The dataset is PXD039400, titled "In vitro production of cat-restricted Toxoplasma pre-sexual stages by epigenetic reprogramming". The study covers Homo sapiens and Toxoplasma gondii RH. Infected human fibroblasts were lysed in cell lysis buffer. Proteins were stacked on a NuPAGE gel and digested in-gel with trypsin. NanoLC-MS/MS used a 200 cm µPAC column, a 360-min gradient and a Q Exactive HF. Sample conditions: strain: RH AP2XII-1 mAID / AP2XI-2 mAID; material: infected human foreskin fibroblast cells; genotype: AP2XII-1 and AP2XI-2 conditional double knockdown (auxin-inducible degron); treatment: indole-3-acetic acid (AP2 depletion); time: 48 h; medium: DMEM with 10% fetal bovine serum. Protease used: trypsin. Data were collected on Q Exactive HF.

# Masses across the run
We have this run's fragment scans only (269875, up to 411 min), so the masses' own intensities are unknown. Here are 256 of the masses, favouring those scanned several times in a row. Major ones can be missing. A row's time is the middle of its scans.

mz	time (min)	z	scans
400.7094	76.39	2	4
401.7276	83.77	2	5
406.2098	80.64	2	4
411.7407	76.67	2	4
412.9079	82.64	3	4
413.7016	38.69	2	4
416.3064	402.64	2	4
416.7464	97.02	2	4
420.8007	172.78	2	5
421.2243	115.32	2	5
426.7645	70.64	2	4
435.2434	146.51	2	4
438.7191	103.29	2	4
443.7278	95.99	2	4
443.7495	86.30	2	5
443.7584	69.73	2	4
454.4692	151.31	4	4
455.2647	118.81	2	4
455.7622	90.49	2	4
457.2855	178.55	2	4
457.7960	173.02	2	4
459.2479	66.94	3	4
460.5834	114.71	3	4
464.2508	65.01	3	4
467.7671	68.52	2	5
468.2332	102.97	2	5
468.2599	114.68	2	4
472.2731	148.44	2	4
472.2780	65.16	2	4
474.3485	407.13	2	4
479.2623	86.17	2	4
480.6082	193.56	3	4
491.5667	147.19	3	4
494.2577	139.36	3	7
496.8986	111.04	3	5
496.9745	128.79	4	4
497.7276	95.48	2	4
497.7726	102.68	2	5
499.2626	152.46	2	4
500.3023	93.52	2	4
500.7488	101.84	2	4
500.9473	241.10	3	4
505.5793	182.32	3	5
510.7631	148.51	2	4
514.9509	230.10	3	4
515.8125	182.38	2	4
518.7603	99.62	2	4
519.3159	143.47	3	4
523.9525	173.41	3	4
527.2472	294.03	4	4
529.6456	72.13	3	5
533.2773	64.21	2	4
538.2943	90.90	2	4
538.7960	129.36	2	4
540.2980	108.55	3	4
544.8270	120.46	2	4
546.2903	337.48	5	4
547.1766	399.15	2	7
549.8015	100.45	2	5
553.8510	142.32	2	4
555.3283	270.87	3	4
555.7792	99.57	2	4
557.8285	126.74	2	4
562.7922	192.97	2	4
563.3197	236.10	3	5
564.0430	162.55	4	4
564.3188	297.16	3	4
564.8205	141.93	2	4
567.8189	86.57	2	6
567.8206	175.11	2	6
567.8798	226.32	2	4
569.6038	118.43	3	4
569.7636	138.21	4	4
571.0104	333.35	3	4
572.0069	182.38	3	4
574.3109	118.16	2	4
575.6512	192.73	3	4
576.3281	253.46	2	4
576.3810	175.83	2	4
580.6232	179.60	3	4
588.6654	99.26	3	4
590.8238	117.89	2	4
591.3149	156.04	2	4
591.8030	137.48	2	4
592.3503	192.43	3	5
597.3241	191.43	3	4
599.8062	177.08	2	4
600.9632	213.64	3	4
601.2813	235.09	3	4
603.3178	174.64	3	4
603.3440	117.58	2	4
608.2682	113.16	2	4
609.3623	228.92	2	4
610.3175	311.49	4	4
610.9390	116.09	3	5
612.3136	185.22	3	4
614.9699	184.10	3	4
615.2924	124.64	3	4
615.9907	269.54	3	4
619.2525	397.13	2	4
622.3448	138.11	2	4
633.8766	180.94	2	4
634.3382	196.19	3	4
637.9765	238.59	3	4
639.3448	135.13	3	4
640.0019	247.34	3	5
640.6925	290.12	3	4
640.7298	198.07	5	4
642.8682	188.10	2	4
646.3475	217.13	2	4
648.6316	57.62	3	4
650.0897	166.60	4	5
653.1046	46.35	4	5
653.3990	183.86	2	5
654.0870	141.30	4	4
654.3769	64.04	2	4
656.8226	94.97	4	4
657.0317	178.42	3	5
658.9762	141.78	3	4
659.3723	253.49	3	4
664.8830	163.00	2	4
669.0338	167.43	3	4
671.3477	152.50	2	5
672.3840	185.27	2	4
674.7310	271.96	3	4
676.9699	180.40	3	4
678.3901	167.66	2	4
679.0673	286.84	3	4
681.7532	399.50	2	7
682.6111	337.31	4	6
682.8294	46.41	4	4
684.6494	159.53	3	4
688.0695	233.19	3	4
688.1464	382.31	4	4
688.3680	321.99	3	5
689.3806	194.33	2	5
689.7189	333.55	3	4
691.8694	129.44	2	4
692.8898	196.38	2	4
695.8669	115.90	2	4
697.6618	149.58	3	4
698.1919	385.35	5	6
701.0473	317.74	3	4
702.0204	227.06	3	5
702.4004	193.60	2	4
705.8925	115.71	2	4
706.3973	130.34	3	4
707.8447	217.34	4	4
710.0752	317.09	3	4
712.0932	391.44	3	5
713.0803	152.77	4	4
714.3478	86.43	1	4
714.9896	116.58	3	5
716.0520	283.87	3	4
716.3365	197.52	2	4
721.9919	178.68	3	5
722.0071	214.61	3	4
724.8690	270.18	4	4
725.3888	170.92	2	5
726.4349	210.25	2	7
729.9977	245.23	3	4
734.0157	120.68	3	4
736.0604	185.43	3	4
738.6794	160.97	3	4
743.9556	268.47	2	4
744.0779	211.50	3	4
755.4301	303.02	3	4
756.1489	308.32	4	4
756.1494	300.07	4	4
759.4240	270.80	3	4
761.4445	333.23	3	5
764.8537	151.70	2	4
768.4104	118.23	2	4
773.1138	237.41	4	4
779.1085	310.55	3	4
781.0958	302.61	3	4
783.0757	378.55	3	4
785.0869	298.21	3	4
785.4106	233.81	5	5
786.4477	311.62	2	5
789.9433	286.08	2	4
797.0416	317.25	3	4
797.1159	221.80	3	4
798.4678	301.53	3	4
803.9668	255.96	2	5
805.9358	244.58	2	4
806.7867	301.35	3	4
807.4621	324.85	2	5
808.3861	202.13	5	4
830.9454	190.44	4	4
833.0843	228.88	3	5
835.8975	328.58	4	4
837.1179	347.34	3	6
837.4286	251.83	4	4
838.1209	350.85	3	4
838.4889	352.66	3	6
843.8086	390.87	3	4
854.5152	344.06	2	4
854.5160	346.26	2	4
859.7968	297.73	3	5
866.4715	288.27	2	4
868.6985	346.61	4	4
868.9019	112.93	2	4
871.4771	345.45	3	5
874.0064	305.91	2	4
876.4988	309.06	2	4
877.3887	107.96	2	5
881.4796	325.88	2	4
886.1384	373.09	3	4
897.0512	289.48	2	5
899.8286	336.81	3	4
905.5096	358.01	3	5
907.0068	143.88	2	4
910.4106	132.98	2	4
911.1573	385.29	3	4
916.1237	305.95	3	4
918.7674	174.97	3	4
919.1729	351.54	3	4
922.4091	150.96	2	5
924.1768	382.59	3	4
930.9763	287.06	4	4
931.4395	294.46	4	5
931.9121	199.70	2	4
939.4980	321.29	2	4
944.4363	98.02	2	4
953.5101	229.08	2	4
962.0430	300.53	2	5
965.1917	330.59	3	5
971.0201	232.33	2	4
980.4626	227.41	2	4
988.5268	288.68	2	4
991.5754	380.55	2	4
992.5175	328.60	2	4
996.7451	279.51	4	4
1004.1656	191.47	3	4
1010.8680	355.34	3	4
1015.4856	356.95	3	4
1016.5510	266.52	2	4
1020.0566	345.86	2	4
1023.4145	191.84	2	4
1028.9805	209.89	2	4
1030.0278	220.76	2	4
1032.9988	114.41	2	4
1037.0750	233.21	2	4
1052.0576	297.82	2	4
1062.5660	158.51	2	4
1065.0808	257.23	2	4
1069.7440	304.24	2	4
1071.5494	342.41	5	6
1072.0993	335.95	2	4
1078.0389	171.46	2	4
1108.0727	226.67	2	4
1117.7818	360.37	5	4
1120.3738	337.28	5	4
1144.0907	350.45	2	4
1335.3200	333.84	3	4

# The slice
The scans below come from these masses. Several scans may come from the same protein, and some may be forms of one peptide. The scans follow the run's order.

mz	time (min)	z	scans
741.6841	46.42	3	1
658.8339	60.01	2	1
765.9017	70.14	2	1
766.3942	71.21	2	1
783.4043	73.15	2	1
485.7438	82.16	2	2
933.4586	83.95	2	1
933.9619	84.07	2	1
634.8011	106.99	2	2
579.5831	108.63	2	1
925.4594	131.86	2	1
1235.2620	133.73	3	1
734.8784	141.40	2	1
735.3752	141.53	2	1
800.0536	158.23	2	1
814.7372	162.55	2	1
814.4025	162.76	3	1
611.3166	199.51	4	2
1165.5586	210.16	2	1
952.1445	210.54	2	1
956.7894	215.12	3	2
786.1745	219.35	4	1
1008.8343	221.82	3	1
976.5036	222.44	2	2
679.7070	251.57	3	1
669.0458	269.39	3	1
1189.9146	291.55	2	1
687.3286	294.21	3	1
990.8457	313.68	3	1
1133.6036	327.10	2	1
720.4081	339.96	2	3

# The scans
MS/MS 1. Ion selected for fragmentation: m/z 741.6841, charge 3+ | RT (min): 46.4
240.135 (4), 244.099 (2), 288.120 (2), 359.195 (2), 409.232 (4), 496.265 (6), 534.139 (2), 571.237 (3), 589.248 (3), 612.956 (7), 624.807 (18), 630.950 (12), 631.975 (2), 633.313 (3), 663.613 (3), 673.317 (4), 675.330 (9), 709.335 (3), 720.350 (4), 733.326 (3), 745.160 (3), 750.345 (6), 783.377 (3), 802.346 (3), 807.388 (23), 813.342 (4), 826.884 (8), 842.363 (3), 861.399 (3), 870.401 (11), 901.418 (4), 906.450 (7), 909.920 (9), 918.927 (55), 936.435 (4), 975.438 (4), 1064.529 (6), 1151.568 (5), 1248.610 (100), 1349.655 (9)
Candidates:
#1 VSAEPSSSETPSSAVSSHSPHR	near certain
Matched peaks: [(240.135, "b3-H2O"), (288.120, "internal SAE"), (409.232, "y3"), (496.265, "y4"), (589.248, "internal PSSSET"), (624.807, "y12^2"), (633.313, "y5"), (675.330, "y13^2"), (720.350, "y6"), (783.377, "y15^2"), (807.388, "y7"), (826.884, "y16^2"), (861.399, "y17-H2O^2"), (870.401, "y17^2"), (906.450, "y8"), (909.920, "y18-H2O^2"), (918.927, "y18^2"), (975.438, "b10"), (1064.529, "y10"), (1151.568, "y11"), (1248.610, "y12"), (1349.655, "y13")]

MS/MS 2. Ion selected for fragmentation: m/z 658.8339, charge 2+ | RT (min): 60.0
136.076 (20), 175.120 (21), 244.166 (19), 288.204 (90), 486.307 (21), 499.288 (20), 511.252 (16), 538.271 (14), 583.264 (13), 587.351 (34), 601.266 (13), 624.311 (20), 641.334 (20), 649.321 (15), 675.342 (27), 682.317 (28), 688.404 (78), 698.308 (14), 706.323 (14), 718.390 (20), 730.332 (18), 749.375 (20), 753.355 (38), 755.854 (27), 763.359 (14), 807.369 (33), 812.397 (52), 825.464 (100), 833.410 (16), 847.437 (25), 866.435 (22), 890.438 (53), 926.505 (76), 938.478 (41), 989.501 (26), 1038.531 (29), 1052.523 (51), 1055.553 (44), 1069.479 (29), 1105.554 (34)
Candidates:
#1 FNETHTIADLR	near certain
Matched peaks: [(175.120, "y1"), (288.204, "y2"), (587.351, "y5"), (688.404, "y6"), (825.464, "y7"), (926.505, "y8"), (1038.531, "y9-NH3"), (1055.553, "y9")]

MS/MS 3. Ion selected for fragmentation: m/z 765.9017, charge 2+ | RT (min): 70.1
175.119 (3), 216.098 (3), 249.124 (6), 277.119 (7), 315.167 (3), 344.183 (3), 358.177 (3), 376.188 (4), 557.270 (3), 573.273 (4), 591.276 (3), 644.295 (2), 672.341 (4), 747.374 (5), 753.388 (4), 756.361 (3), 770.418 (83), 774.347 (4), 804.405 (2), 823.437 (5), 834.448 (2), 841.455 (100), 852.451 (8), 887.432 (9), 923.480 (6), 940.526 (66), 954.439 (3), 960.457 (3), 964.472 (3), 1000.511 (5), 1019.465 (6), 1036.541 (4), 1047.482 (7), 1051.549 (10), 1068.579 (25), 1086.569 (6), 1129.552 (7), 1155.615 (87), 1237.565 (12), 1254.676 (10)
Candidates:
#1 EFVSQVAPVNGEVR	near certain
Matched peaks: [(175.119, "y1"), (216.098, "internal SQ"), (249.124, "a2"), (277.119, "b2"), (315.167, "internal VSQ"), (358.177, "b3-H2O"), (376.188, "b3"), (557.270, "y5-NH3"), (573.273, "b5-H2O"), (591.276, "b5"), (672.341, "b6-H2O"), (753.388, "y7-NH3"), (770.418, "y7"), (823.437, "y8-H2O"), (841.455, "y8"), (940.526, "y9"), (1051.549, "y10-NH3"), (1068.579, "y10"), (1155.615, "y11"), (1254.676, "y12")]

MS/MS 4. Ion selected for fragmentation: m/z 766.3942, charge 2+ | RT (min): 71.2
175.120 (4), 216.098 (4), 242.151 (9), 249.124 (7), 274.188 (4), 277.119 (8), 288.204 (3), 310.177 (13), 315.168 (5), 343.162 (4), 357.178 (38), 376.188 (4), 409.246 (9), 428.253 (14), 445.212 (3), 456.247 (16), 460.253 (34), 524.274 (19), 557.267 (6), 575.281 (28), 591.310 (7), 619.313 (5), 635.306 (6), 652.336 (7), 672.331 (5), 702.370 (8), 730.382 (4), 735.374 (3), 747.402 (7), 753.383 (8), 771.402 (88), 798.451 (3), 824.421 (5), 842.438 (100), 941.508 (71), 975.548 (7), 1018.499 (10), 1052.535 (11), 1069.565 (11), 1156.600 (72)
Compared with scan 3, the neutral mass is about 0.98 Da heavier. Recurring here: scan 3's b2, b3 and y1. Moved by the same mass: that scan's y7 to 771.402, y8 to 842.438, y9 to 941.508, y10 to 1069.565, y11 to 1156.600.
Candidates:
#1 EFVSQVAPVN(+0.98)GEVR	near certain
Matched peaks: [(175.120, "y1"), (216.098, "internal SQ"), (249.124, "a2"), (274.188, "y2"), (277.119, "b2"), (315.168, "internal VSQ"), (376.188, "b3"), (445.212, "b4-H2O"), (460.253, "y4"), (557.267, "y5-H2O"), (575.281, "y5"), (672.331, "b6-H2O"), (771.402, "y7"), (824.421, "y8-H2O"), (842.438, "y8"), (941.508, "y9"), (1052.535, "y10-NH3"), (1069.565, "y10"), (1156.600, "y11")]

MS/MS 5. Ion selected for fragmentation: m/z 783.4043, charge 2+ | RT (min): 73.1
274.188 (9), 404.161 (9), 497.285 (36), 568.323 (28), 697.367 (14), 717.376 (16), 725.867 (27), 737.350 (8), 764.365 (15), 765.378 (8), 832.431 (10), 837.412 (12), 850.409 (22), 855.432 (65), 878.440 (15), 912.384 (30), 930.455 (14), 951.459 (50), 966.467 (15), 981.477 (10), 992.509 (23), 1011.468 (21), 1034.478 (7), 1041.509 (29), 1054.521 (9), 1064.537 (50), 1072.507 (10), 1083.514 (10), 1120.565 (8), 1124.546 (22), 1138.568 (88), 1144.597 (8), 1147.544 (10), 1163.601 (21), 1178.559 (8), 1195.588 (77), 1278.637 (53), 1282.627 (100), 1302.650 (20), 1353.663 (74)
Candidates:
#1 LPASGPWASEAPPAGR selected as M+2	near certain
Matched peaks: [(497.285, "y5"), (568.323, "y6"), (697.367, "y7"), (725.867, "y15^2"), (855.432, "y9"), (1041.509, "y10"), (1120.565, "y11-H2O"), (1138.568, "y11"), (1178.559, "y12-NH3"), (1195.588, "y12"), (1282.627, "y13"), (1353.663, "y14")]

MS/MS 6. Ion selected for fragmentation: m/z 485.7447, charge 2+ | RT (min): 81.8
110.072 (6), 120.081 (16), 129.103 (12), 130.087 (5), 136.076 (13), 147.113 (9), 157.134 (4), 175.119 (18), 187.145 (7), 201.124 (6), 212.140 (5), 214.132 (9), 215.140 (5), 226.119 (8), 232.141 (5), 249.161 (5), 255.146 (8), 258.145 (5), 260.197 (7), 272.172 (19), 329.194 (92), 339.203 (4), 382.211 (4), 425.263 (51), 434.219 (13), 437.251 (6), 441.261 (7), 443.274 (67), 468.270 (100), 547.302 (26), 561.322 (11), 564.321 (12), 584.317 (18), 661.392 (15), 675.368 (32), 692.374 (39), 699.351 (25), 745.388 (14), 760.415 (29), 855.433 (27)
Candidates: no confident match

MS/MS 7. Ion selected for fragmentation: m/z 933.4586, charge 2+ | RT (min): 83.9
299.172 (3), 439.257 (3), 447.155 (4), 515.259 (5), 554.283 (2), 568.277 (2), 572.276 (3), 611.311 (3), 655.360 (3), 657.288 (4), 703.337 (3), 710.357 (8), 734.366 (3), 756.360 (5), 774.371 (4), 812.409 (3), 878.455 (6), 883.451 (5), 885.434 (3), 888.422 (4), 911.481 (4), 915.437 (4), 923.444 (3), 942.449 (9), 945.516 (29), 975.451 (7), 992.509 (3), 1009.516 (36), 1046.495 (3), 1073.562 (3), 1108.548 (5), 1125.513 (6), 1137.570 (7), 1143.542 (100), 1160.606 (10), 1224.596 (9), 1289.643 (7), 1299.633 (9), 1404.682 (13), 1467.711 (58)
Candidates:
#1 GAVAVDESQPTTM(+15.99)LQFR	very likely
Matched peaks: [(299.172, "b4"), (710.357, "y5"), (945.516, "y8-CH4SO"), (1009.516, "y8"), (1137.570, "y9"), (1160.606, "y10-CH4SO"), (1224.596, "y10"), (1289.643, "y11-CH4SO")]

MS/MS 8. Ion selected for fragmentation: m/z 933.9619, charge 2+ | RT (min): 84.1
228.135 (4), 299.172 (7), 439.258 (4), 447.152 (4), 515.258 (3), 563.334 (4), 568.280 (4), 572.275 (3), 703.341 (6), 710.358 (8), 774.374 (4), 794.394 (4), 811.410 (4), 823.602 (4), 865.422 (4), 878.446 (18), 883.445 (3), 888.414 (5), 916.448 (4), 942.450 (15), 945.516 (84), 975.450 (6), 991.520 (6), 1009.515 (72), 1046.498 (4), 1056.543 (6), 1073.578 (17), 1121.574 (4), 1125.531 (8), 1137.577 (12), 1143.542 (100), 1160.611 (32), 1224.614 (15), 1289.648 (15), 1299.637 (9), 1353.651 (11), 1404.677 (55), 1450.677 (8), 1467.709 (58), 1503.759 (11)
Candidates:
#1 GAVAVDESQPTTM(+15.99)LQFR selected as M+1	near certain
Matched peaks: [(228.135, "b3"), (299.172, "b4"), (563.334, "y4"), (710.358, "y5"), (794.394, "y6-NH3"), (811.410, "y6"), (945.516, "y8-CH4SO"), (1009.515, "y8"), (1073.578, "y9-CH4SO"), (1137.577, "y9"), (1160.611, "y10-CH4SO"), (1224.614, "y10"), (1289.648, "y11-CH4SO"), (1353.651, "y11"), (1404.677, "y12-CH4SO"), (1450.677, "y12-H2O")]

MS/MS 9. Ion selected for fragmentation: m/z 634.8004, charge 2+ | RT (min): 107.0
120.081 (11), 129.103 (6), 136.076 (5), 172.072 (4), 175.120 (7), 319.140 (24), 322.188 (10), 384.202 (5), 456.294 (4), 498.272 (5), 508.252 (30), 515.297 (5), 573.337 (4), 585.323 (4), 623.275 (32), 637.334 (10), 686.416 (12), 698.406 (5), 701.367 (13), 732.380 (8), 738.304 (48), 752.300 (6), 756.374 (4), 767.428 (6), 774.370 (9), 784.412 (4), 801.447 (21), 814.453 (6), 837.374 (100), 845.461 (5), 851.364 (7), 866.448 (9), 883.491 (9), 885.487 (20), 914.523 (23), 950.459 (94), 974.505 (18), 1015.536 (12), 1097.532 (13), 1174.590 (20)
Candidates:
#1 NGFIVDDGEFR	near certain
Matched peaks: [(120.081, "immonium F"), (172.072, "b2"), (175.120, "y1"), (319.140, "b3"), (322.188, "y2"), (508.252, "y4"), (623.275, "y5"), (738.304, "y6"), (837.374, "y7"), (950.459, "y8"), (1097.532, "y9")]

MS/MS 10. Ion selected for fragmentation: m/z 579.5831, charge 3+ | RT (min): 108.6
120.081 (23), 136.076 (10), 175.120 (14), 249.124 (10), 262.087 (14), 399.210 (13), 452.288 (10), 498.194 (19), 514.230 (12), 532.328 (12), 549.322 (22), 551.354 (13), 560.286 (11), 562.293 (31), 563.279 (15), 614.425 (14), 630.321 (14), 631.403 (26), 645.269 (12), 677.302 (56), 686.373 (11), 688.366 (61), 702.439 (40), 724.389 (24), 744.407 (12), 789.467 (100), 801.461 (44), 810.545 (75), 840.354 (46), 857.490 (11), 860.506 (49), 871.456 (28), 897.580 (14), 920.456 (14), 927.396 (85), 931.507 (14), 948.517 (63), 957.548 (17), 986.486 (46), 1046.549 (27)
Candidates:
#1 QSANDFFSYYDSHR	very likely
Matched peaks: [(120.081, "immonium F"), (136.076, "immonium Y"), (175.120, "y1"), (399.210, "y3"), (498.194, "b5-H2O"), (514.230, "y4"), (645.269, "b6-H2O"), (677.302, "y5"), (840.354, "y6"), (927.396, "y7")]

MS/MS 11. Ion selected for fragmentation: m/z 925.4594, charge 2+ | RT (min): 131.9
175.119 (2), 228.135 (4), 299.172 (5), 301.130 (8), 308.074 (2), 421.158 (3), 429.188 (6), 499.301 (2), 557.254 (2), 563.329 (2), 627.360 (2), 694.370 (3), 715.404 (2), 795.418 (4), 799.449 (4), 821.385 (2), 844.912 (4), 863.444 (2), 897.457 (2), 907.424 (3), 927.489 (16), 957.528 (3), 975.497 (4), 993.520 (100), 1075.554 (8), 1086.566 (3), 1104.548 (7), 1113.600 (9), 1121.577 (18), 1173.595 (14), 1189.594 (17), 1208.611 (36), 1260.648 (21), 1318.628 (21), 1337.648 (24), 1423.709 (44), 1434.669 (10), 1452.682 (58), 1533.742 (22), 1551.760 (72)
Against scan 7, the neutral mass is about 16.00 Da lighter. The peaks in common include scan 7's b4. Shifted by that mass: that scan's y5 to 694.370, y8 to 993.520, y9 to 1121.577, y10 to 1208.611.
Candidates:
#1 GAVAVDESQPTTMLQFR	near certain
Matched peaks: [(175.119, "y1"), (228.135, "b3"), (299.172, "b4"), (563.329, "y4"), (694.370, "y5"), (795.418, "y6"), (993.520, "y8"), (1104.548, "y9-NH3"), (1121.577, "y9"), (1208.611, "y10"), (1337.648, "y11"), (1434.669, "y12-H2O"), (1452.682, "y12"), (1533.742, "y13-H2O"), (1551.760, "y13")]

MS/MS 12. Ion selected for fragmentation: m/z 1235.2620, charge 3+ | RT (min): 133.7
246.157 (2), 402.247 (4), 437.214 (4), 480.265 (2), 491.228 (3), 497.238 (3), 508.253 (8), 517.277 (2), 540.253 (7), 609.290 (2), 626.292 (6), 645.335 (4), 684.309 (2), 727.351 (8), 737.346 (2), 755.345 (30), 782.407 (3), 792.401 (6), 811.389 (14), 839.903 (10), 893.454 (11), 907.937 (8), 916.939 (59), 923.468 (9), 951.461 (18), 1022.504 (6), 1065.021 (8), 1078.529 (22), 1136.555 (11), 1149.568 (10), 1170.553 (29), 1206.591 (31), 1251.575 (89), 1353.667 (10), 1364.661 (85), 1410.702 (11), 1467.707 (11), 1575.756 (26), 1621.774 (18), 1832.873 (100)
Candidates:
#1 RGPNDSGAPVGQDLPGGPQAPGGPGGGFGAGQTFQDNLR	near certain
Matched peaks: [(402.247, "y3"), (437.214, "internal PGGPQ"), (497.238, "internal PVGQD"), (508.253, "internal PGGPQA"), (517.277, "y4"), (540.253, "b5"), (626.292, "b13^2"), (645.335, "y5"), (684.309, "b7"), (727.351, "a8"), (755.345, "b8"), (792.401, "y6"), (811.389, "y16^2"), (839.903, "y17^2"), (893.454, "y7"), (907.937, "y19-H2O^2"), (916.939, "y19^2"), (923.468, "a10"), (951.461, "b10"), (1065.021, "y22^2"), (1078.529, "y9"), (1136.555, "b12"), (1149.568, "y10"), (1170.553, "y25^2"), (1206.591, "y11"), (1251.575, "b13"), (1353.667, "y12"), (1364.661, "b14"), (1467.707, "y14"), (1575.756, "b17"), (1621.774, "y16"), (1832.873, "y19")]

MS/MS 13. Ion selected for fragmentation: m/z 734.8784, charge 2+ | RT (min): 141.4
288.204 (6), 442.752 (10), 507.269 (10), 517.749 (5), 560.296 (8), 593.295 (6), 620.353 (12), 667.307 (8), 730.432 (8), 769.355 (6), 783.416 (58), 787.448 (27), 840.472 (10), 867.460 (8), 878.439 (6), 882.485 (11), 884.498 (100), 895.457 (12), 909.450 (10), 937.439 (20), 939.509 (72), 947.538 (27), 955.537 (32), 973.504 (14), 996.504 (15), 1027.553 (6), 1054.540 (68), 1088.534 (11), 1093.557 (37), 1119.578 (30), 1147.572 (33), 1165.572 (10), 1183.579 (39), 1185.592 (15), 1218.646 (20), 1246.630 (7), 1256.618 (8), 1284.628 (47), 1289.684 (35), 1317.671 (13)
Candidates:
#1 ALTEDGVYLFGQR	near certain
Matched peaks: [(507.269, "y4"), (620.353, "y5"), (783.416, "y6"), (882.485, "y7"), (939.509, "y8"), (1054.540, "y9"), (1165.572, "y10-H2O"), (1183.579, "y10"), (1284.628, "y11")]

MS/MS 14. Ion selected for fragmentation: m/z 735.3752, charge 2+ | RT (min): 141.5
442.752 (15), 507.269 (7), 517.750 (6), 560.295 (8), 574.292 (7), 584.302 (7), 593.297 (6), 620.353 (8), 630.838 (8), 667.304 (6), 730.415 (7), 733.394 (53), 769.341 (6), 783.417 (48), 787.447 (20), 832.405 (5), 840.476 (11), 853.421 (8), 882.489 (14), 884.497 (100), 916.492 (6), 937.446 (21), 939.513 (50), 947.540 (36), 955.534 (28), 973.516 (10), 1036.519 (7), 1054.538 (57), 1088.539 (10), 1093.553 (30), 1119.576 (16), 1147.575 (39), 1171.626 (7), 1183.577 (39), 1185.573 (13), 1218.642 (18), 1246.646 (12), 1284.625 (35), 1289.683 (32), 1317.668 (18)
Candidates:
#1 ALTEDGVYLFGQR selected as M+1	near certain
Matched peaks: [(507.269, "y4"), (620.353, "y5"), (783.417, "y6"), (882.489, "y7"), (939.513, "y8"), (1036.519, "y9-H2O"), (1054.538, "y9"), (1183.577, "y10"), (1284.625, "y11")]

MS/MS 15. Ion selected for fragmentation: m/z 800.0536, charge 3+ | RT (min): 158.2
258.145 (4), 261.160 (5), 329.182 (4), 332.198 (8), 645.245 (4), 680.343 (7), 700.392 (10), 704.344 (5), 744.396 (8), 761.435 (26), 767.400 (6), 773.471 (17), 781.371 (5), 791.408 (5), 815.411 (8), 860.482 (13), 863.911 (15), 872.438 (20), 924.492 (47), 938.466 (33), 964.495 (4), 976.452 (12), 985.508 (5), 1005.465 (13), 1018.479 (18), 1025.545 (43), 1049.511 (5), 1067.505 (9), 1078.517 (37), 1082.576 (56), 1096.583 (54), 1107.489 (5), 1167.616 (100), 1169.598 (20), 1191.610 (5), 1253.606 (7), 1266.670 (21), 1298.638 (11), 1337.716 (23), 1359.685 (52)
Candidates:
#1 SGLAVENPSDEESPIGDFAHAVR selected as M+1	very likely
Matched peaks: [(258.145, "b3"), (329.182, "b4"), (700.392, "y6"), (815.411, "y7"), (863.911, "y16^2"), (872.438, "y8"), (976.452, "y18-H2O^2"), (985.508, "y9"), (1082.576, "y10"), (1169.598, "y11"), (1298.638, "y12")]

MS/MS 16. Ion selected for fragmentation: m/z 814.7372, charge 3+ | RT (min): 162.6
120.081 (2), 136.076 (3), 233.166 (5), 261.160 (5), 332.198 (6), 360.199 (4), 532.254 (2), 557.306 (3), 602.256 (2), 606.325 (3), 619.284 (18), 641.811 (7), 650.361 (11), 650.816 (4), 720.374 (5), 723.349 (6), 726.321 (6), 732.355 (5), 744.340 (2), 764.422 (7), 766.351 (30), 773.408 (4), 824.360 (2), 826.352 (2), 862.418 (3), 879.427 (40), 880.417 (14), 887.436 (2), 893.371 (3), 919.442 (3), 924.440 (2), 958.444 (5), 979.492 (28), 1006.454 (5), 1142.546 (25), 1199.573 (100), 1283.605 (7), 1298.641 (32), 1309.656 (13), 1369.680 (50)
Candidates:
#1 QSEVYHPPPPPAYVLFSGDGQR selected as M+1	very likely
Matched peaks: [(120.081, "immonium F"), (136.076, "immonium Y"), (360.199, "y3"), (532.254, "y5"), (602.256, "y6-NH3"), (619.284, "y6"), (641.811, "b12-H2O^2"), (650.816, "b12^2"), (723.349, "b13-H2O^2"), (726.321, "b6-H2O"), (732.355, "b13^2"), (744.340, "b6"), (766.351, "y7"), (824.360, "b7-NH3"), (862.418, "y8-NH3"), (879.427, "y8"), (1283.605, "b12-NH3"), (1309.656, "y12")]

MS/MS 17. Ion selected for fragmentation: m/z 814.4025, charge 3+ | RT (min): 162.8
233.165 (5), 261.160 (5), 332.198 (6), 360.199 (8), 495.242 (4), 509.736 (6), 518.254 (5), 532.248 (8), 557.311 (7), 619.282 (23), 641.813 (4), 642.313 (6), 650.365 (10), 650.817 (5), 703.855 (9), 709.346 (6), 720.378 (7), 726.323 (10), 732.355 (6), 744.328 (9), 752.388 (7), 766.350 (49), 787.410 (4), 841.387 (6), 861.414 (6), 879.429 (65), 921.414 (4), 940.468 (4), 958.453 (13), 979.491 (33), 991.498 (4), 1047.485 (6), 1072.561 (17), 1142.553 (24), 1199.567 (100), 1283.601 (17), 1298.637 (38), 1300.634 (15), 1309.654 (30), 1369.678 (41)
Candidates:
#1 QSEVYHPPPPPAYVLFSGDGQR	near certain
Matched peaks: [(233.165, "internal LF-CO"), (261.160, "internal LF"), (360.199, "y3"), (509.736, "b9-NH3^2"), (518.254, "b9^2"), (532.248, "y5"), (557.311, "internal PPPPPA"), (619.282, "y6"), (641.813, "b12-H2O^2"), (642.313, "b12-NH3^2"), (650.817, "b12^2"), (703.855, "y13^2"), (726.323, "b6-H2O"), (732.355, "b13^2"), (744.328, "b6"), (752.388, "y14^2"), (766.350, "y7"), (841.387, "b7"), (861.414, "y8-H2O"), (879.429, "y8"), (921.414, "b8-NH3"), (1283.601, "b12-NH3"), (1300.634, "b12"), (1309.654, "y12")]

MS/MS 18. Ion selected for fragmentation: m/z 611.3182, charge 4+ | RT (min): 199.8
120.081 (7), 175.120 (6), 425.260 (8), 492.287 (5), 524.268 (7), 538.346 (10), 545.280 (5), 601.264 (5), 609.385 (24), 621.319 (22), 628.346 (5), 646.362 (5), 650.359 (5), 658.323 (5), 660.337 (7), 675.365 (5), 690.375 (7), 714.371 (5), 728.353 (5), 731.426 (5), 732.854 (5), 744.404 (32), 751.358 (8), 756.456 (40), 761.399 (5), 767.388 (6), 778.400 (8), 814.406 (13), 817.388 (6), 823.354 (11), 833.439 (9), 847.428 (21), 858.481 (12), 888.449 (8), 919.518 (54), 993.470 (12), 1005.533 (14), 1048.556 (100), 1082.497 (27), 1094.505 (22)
Candidates:
#1 LLHQSAQSLDDSVEYFALLHR	near certain
Matched peaks: [(120.081, "immonium F"), (175.120, "y1"), (425.260, "y3"), (492.287, "b4"), (538.346, "y4"), (609.385, "y5"), (650.359, "b6"), (732.854, "y12^2"), (756.456, "y6"), (761.399, "b7-NH3"), (847.428, "b8-H2O"), (888.449, "y15-NH3^2"), (919.518, "y7"), (1048.556, "y8")]

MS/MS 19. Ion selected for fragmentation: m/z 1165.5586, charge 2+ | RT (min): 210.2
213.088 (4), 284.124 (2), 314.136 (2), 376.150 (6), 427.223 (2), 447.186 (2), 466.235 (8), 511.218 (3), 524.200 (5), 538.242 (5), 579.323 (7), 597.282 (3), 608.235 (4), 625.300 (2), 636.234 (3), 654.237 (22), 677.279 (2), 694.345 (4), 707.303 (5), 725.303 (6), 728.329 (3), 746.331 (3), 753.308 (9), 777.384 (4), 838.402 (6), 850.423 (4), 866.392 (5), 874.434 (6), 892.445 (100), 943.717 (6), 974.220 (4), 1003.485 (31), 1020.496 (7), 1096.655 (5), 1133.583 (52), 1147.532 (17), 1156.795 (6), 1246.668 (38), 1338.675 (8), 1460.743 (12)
Candidates:
#1 EEAPDYYDVILQPTDISTMK selected as M+2	very likely
Matched peaks: [(213.088, "internal PD"), (284.124, "internal APD"), (314.136, "internal PTD"), (376.150, "internal PDY"), (447.186, "internal APDY"), (466.235, "y4"), (524.200, "b5-H2O"), (579.323, "y5"), (654.237, "internal PDYYD"), (694.345, "y6"), (753.308, "internal PDYYDV"), (777.384, "y7-H2O"), (874.434, "y8-H2O"), (892.445, "y8"), (1003.485, "y9-NH3"), (1020.496, "y9"), (1133.583, "y10"), (1246.668, "y11"), (1460.743, "y13")]

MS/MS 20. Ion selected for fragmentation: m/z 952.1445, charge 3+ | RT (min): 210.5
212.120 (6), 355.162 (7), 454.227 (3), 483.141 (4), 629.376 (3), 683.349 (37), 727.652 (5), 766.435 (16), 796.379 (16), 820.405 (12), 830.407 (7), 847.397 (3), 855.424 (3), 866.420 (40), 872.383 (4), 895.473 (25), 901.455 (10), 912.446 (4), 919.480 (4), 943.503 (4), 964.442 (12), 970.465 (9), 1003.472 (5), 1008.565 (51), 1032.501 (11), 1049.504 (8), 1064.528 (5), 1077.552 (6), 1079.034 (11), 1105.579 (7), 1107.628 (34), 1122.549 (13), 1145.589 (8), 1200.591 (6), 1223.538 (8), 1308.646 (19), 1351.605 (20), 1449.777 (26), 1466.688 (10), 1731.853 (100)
Candidates:
#1 NPGQTLSPSQIPGLLQC(+57.02)GWHPGEGAPR	very likely
Matched peaks: [(355.162, "internal EGAP"), (683.349, "y7"), (820.405, "y8"), (866.420, "y16^2"), (1079.034, "y20^2"), (1105.579, "b11-H2O"), (1122.549, "y21^2"), (1223.538, "y11"), (1351.605, "y12"), (1731.853, "y16")]

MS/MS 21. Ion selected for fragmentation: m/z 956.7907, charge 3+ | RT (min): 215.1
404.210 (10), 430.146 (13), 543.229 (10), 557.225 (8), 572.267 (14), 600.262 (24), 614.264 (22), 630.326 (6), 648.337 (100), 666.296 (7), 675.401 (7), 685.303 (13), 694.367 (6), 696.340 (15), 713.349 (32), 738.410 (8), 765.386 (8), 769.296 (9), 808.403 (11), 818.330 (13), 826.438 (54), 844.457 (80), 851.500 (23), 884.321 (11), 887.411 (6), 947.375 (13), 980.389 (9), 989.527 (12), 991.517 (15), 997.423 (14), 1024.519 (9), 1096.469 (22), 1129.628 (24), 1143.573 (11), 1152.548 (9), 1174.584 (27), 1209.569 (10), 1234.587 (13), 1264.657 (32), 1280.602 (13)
Candidates: unknown

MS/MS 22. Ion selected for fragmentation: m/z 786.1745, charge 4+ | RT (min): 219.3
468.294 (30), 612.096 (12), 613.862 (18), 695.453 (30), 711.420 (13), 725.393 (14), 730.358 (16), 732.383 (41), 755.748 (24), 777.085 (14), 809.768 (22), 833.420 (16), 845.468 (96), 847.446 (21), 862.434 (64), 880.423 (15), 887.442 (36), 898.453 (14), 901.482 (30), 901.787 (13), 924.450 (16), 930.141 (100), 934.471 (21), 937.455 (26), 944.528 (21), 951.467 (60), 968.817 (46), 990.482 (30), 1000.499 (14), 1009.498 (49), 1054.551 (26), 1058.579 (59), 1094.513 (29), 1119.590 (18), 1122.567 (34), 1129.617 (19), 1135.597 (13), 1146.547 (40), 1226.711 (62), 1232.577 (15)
Candidates: no confident match

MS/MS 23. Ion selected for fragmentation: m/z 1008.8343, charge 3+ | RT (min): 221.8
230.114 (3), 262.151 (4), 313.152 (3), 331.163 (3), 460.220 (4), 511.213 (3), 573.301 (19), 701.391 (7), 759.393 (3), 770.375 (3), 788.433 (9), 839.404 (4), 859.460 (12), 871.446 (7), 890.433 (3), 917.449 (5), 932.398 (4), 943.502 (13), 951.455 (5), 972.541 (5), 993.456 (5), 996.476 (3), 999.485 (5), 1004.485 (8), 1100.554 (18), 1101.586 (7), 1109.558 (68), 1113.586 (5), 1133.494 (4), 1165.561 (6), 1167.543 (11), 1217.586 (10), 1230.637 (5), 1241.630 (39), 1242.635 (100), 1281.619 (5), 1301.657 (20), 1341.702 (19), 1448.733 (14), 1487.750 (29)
Candidates:
#1 TQTFISEPLSATGNEFAEELASKPVDSR	near certain
Matched peaks: [(230.114, "b2"), (262.151, "y2"), (313.152, "b3-H2O"), (331.163, "b3"), (460.220, "b4-H2O"), (573.301, "y5"), (701.391, "y6"), (788.433, "y7"), (859.460, "y8"), (972.541, "y9"), (1004.485, "y19^2"), (1100.554, "y21-H2O^2"), (1101.586, "y10"), (1109.558, "y21^2"), (1165.561, "y22-NH3^2"), (1217.586, "y23^2"), (1230.637, "y11"), (1301.657, "y12"), (1448.733, "y13")]

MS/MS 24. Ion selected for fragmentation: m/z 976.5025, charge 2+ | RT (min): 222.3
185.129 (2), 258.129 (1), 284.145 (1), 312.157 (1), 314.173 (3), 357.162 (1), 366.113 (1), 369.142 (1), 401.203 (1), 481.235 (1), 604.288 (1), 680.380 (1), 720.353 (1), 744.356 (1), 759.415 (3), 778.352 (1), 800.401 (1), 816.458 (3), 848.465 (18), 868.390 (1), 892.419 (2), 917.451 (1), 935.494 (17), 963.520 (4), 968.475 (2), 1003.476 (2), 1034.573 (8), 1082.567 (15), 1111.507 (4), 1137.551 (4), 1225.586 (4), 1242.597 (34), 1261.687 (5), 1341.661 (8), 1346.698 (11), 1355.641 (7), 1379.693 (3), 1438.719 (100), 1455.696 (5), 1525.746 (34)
Candidates:
#1 ALELSPVC(+57.02)FSPAYAASLR	near certain
Matched peaks: [(185.129, "b2"), (314.173, "b3"), (357.162, "internal PVC(+57.02)"), (680.380, "y6"), (848.465, "y8"), (935.494, "y9"), (1082.567, "y10"), (1242.597, "y11"), (1341.661, "y12"), (1438.719, "y13"), (1525.746, "y14")]

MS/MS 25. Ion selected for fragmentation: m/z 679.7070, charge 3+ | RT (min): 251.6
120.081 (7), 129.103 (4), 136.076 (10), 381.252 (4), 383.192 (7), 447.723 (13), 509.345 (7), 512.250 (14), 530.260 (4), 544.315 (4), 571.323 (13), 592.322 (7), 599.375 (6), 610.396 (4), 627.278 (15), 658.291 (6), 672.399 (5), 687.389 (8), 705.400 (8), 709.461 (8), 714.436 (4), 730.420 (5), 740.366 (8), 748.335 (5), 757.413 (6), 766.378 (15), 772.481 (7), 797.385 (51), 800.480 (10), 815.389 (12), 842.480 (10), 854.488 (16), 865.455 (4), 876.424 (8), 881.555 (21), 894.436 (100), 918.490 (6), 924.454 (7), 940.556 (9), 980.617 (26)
Candidates:
#1 ATVSLKPLAVYPGLDFW(+31.99)K	toss-up
Matched peaks: [(120.081, "immonium F"), (129.103, "y1-H2O"), (136.076, "immonium Y"), (381.252, "internal PLAV"), (383.192, "internal PGLD"), (447.723, "y7^2"), (512.250, "y3"), (530.260, "internal PGLDF"), (544.315, "internal PLAVY"), (627.278, "y4"), (740.366, "y5"), (748.335, "internal PGLDFW(+31.99)"), (797.385, "y6"), (876.424, "y7-H2O"), (881.555, "b9"), (894.436, "y7"), (980.617, "b10")]

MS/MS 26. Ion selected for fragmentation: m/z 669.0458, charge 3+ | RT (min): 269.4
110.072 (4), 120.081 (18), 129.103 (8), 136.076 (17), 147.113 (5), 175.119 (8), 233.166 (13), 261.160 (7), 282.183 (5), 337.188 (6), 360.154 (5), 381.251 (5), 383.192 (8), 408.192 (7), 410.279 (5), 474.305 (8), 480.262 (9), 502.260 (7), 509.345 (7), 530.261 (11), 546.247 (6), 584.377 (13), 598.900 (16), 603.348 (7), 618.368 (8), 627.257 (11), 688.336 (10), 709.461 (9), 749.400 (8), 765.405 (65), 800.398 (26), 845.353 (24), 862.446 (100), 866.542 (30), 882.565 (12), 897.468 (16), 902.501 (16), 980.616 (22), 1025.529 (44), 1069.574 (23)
Candidates:
#1 ATVSLKPLAVYPGLDFWK	very likely
Matched peaks: [(120.081, "immonium F"), (129.103, "y1-H2O"), (136.076, "immonium Y"), (147.113, "y1"), (282.183, "internal PLA"), (381.251, "internal PLAV"), (383.192, "internal PGLD"), (410.279, "internal KPLA"), (480.262, "y3"), (530.261, "internal PGLDF"), (765.405, "y6"), (862.446, "y7"), (980.616, "b10")]

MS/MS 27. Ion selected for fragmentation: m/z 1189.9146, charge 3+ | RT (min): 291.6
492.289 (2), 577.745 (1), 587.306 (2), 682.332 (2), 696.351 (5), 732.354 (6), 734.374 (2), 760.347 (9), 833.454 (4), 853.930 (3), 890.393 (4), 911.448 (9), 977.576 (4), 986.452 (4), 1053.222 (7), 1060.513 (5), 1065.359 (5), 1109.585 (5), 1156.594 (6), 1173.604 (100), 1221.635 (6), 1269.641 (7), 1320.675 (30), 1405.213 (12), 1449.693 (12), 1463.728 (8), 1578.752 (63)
Candidates:
#1 FSQM(+15.99)LHPIFEEASDVIKEEFPNENQVVFAR selected as M+1	very likely
Matched peaks: [(492.289, "y4"), (587.306, "y10^2"), (696.351, "b6-CH4SO"), (732.354, "a6"), (760.347, "b6"), (833.454, "y7"), (853.930, "y14^2"), (1156.594, "y10-NH3"), (1173.604, "y10"), (1320.675, "y11"), (1449.693, "y12"), (1463.728, "y25-H2O^2"), (1578.752, "y13")]

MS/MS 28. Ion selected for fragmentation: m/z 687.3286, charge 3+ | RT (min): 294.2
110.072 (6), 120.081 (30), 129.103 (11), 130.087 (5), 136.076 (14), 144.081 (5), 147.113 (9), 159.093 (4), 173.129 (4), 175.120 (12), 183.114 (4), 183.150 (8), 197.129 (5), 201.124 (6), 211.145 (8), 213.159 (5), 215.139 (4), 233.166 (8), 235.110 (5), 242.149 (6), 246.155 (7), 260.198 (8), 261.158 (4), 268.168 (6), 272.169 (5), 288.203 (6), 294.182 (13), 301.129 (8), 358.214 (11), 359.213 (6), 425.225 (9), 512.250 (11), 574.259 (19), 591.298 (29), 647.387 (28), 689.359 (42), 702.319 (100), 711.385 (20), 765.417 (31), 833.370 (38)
Candidates:
#1 HYTTAQMFADEVQLMFK	very likely
Matched peaks: [(110.072, "immonium H"), (120.081, "immonium F"), (129.103, "y1-H2O"), (130.087, "y1-NH3"), (136.076, "immonium Y"), (147.113, "y1"), (242.149, "internal QL"), (294.182, "y2"), (301.129, "b2"), (425.225, "y3"), (574.259, "b5"), (702.319, "b6"), (833.370, "b7")]

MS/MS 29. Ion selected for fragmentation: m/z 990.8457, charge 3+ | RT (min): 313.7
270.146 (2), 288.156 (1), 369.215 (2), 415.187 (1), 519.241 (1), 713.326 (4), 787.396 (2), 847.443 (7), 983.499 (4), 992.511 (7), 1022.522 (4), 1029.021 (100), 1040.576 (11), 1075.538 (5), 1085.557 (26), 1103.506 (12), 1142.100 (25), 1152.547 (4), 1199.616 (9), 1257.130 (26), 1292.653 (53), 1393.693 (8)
Candidates:
#1 SVTVADDLLPLLEEEDRLDASAALVC(+57.02)R	very likely
Matched peaks: [(270.146, "b3-H2O"), (288.156, "b3"), (369.215, "b4-H2O"), (847.443, "y8"), (1029.021, "y18^2"), (1085.557, "y19^2"), (1142.100, "y20^2"), (1199.616, "y21^2"), (1257.130, "y22^2"), (1292.653, "y23^2")]

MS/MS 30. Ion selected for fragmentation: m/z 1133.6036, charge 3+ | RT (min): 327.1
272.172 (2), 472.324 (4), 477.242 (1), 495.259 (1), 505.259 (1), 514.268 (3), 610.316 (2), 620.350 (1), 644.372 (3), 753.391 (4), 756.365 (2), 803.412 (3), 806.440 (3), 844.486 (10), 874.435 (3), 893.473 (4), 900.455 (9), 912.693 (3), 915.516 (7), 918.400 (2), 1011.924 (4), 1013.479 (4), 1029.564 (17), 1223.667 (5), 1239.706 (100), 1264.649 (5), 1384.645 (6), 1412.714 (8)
Candidates:
#1 SASAPVPPVSPGFAFPSVTSC(+57.02)LPLNASIGDIALR selected as M+3	very likely
Matched peaks: [(472.324, "y4"), (495.259, "b6-H2O"), (610.316, "b7"), (620.350, "y12^2"), (644.372, "y6"), (806.440, "b9"), (844.486, "y8"), (893.473, "b10"), (915.516, "y9"), (1029.564, "y10"), (1239.706, "y12"), (1412.714, "b15")]

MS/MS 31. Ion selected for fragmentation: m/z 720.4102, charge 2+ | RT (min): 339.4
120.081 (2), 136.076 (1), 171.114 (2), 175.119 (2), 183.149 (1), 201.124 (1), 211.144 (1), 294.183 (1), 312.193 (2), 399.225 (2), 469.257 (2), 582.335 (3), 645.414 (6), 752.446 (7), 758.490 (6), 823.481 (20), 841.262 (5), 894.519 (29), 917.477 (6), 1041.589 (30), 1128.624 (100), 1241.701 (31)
Candidates:
#1 TPISFAAGILFFR	near certain
Matched peaks: [(120.081, "immonium F"), (171.114, "a2"), (175.119, "y1"), (183.149, "internal PI-CO"), (201.124, "internal IS"), (211.144, "internal PI"), (294.183, "b3-H2O"), (312.193, "b3"), (399.225, "b4"), (469.257, "y3"), (582.335, "y4"), (752.446, "y6"), (823.481, "y7"), (894.519, "y8"), (1041.589, "y9"), (1128.624, "y10"), (1241.701, "y11")]

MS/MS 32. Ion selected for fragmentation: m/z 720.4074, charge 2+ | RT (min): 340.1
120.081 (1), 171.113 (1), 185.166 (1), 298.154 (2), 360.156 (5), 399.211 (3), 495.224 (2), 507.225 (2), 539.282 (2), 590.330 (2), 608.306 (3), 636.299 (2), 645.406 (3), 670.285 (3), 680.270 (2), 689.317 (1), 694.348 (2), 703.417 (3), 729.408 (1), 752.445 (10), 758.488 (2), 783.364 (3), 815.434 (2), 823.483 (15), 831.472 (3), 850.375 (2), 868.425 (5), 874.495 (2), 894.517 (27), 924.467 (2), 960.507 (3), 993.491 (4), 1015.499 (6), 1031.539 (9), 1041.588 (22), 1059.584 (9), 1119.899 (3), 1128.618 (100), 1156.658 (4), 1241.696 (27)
The same precursor as scan 31. Recurring here: that scan's y6, y7, y8, y9, y10 and y11.
Candidates:
#1 TPISFAAGILFFR	near certain
Matched peaks: [(120.081, "immonium F"), (171.113, "a2"), (752.445, "y6"), (823.483, "y7"), (894.517, "y8"), (1041.588, "y9"), (1128.618, "y10"), (1241.696, "y11")]

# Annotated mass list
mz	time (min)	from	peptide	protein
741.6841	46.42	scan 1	VSAEPSSSETPSSAVSSHSPHR	Histone acetyltransferase GCN5, putative (A0A0F7USK8)
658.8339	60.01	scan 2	FNETHTIADLR	UBX domain-containing protein (A0A125YH88)
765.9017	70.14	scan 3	EFVSQVAPVNGEVR	UBX domain-containing protein (A0A125YH88)
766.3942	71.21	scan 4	EFVSQVAPVN(+0.98)GEVR	UBX domain-containing protein (A0A125YH88)
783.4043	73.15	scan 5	LPASGPWASEAPPAGR selected as M+2	Histone acetyltransferase GCN5, putative (A0A0F7USK8)
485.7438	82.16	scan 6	no label	-
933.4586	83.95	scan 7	GAVAVDESQPTTM(+15.99)LQFR	UBX domain-containing protein (A0A125YH88)
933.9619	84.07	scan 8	GAVAVDESQPTTM(+15.99)LQFR selected as M+1	UBX domain-containing protein (A0A125YH88)
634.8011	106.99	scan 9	NGFIVDDGEFR	UBX domain-containing protein (A0A125YH88)
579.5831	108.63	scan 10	QSANDFFSYYDSHR	NUP205
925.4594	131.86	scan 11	GAVAVDESQPTTMLQFR	UBX domain-containing protein (A0A125YH88)
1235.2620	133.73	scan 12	RGPNDSGAPVGQDLPGGPQAPGGPGGGFGAGQTFQDNLR	Histone acetyltransferase GCN5, putative (A0A0F7USK8)
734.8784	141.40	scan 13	ALTEDGVYLFGQR	DNA-directed RNA polymerase I subunit RPA12 (B6KHL5)
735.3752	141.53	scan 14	ALTEDGVYLFGQR selected as M+1	DNA-directed RNA polymerase I subunit RPA12 (B6KHL5)
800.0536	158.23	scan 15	SGLAVENPSDEESPIGDFAHAVR selected as M+1	UBX domain-containing protein (A0A125YH88)
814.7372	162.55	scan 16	QSEVYHPPPPPAYVLFSGDGQR selected as M+1	UBX domain-containing protein (A0A125YH88)
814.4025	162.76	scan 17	QSEVYHPPPPPAYVLFSGDGQR	UBX domain-containing protein (A0A125YH88)
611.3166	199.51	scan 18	LLHQSAQSLDDSVEYFALLHR	DNA-directed RNA polymerase I subunit RPA12 (B6KHL5)
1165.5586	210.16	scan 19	EEAPDYYDVILQPTDISTMK selected as M+2	Histone acetyltransferase GCN5, putative (A0A0F7USK8)
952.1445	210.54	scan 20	NPGQTLSPSQIPGLLQC(+57.02)GWHPGEGAPR	Histone acetyltransferase GCN5, putative (A0A0F7USK8)
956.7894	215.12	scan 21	no label	-
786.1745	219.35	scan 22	no label	-
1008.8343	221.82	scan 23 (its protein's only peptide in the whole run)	TQTFISEPLSATGNEFAEELASKPVDSR	Endoplasmic reticulum-based factor for assembly of V-ATPase (B9QP27) (rests on one peptide)
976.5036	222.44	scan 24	ALELSPVC(+57.02)FSPAYAASLR	Histone acetyltransferase GCN5, putative (A0A0F7USK8)
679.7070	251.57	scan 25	ATVSLKPLAVYPGLDFW(+31.99)K (only a guess)	Histone acetyltransferase GCN5, putative (A0A0F7USK8), if the peptide is right
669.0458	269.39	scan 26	ATVSLKPLAVYPGLDFWK	Histone acetyltransferase GCN5, putative (A0A0F7USK8)
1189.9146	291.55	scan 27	FSQM(+15.99)LHPIFEEASDVIKEEFPNENQVVFAR selected as M+1	ERP44
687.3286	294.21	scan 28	HYTTAQMFADEVQLMFK	Histone acetyltransferase GCN5, putative (A0A0F7USK8)
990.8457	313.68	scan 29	SVTVADDLLPLLEEEDRLDASAALVC(+57.02)R	DNA-directed RNA polymerase I subunit RPA12 (B6KHL5)
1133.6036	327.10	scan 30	SASAPVPPVSPGFAFPSVTSC(+57.02)LPLNASIGDIALR selected as M+3	Histone acetyltransferase GCN5, putative (A0A0F7USK8)
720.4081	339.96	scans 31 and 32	TPISFAAGILFFR	Histone acetyltransferase GCN5, putative (A0A0F7USK8)

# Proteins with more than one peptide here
- Scans 1, 5, 12, 19, 20, 24, 26, 28, 30, 31 and 32: 10 peptides of Histone acetyltransferase GCN5, putative (BN1205_103310, A0A0F7USK8, Toxoplasma gondii). These scans cover residues 19-40, 180-229, 261-278, 338-376, 565-577, 822-839, 841-867, 932-951 and 958-974 of its 1048 residues. Scan 25 may belong here too.
- Scans 2, 3, 4, 7, 8, 9, 11, 15, 16 and 17: 6 peptides of UBX domain-containing protein (TGVEG_220500, A0A125YH88, Toxoplasma gondii). These scans cover residues 174-196, 211-221, 259-280, 303-319 and 330-354 of its 387 residues.
- Scans 13, 14, 18 and 29: 3 peptides of DNA-directed RNA polymerase I subunit RPA12 (BN1205_001770, B6KHL5, Toxoplasma gondii). These scans cover residues 49-69, 148-174 and 247-259 of its 348 residues.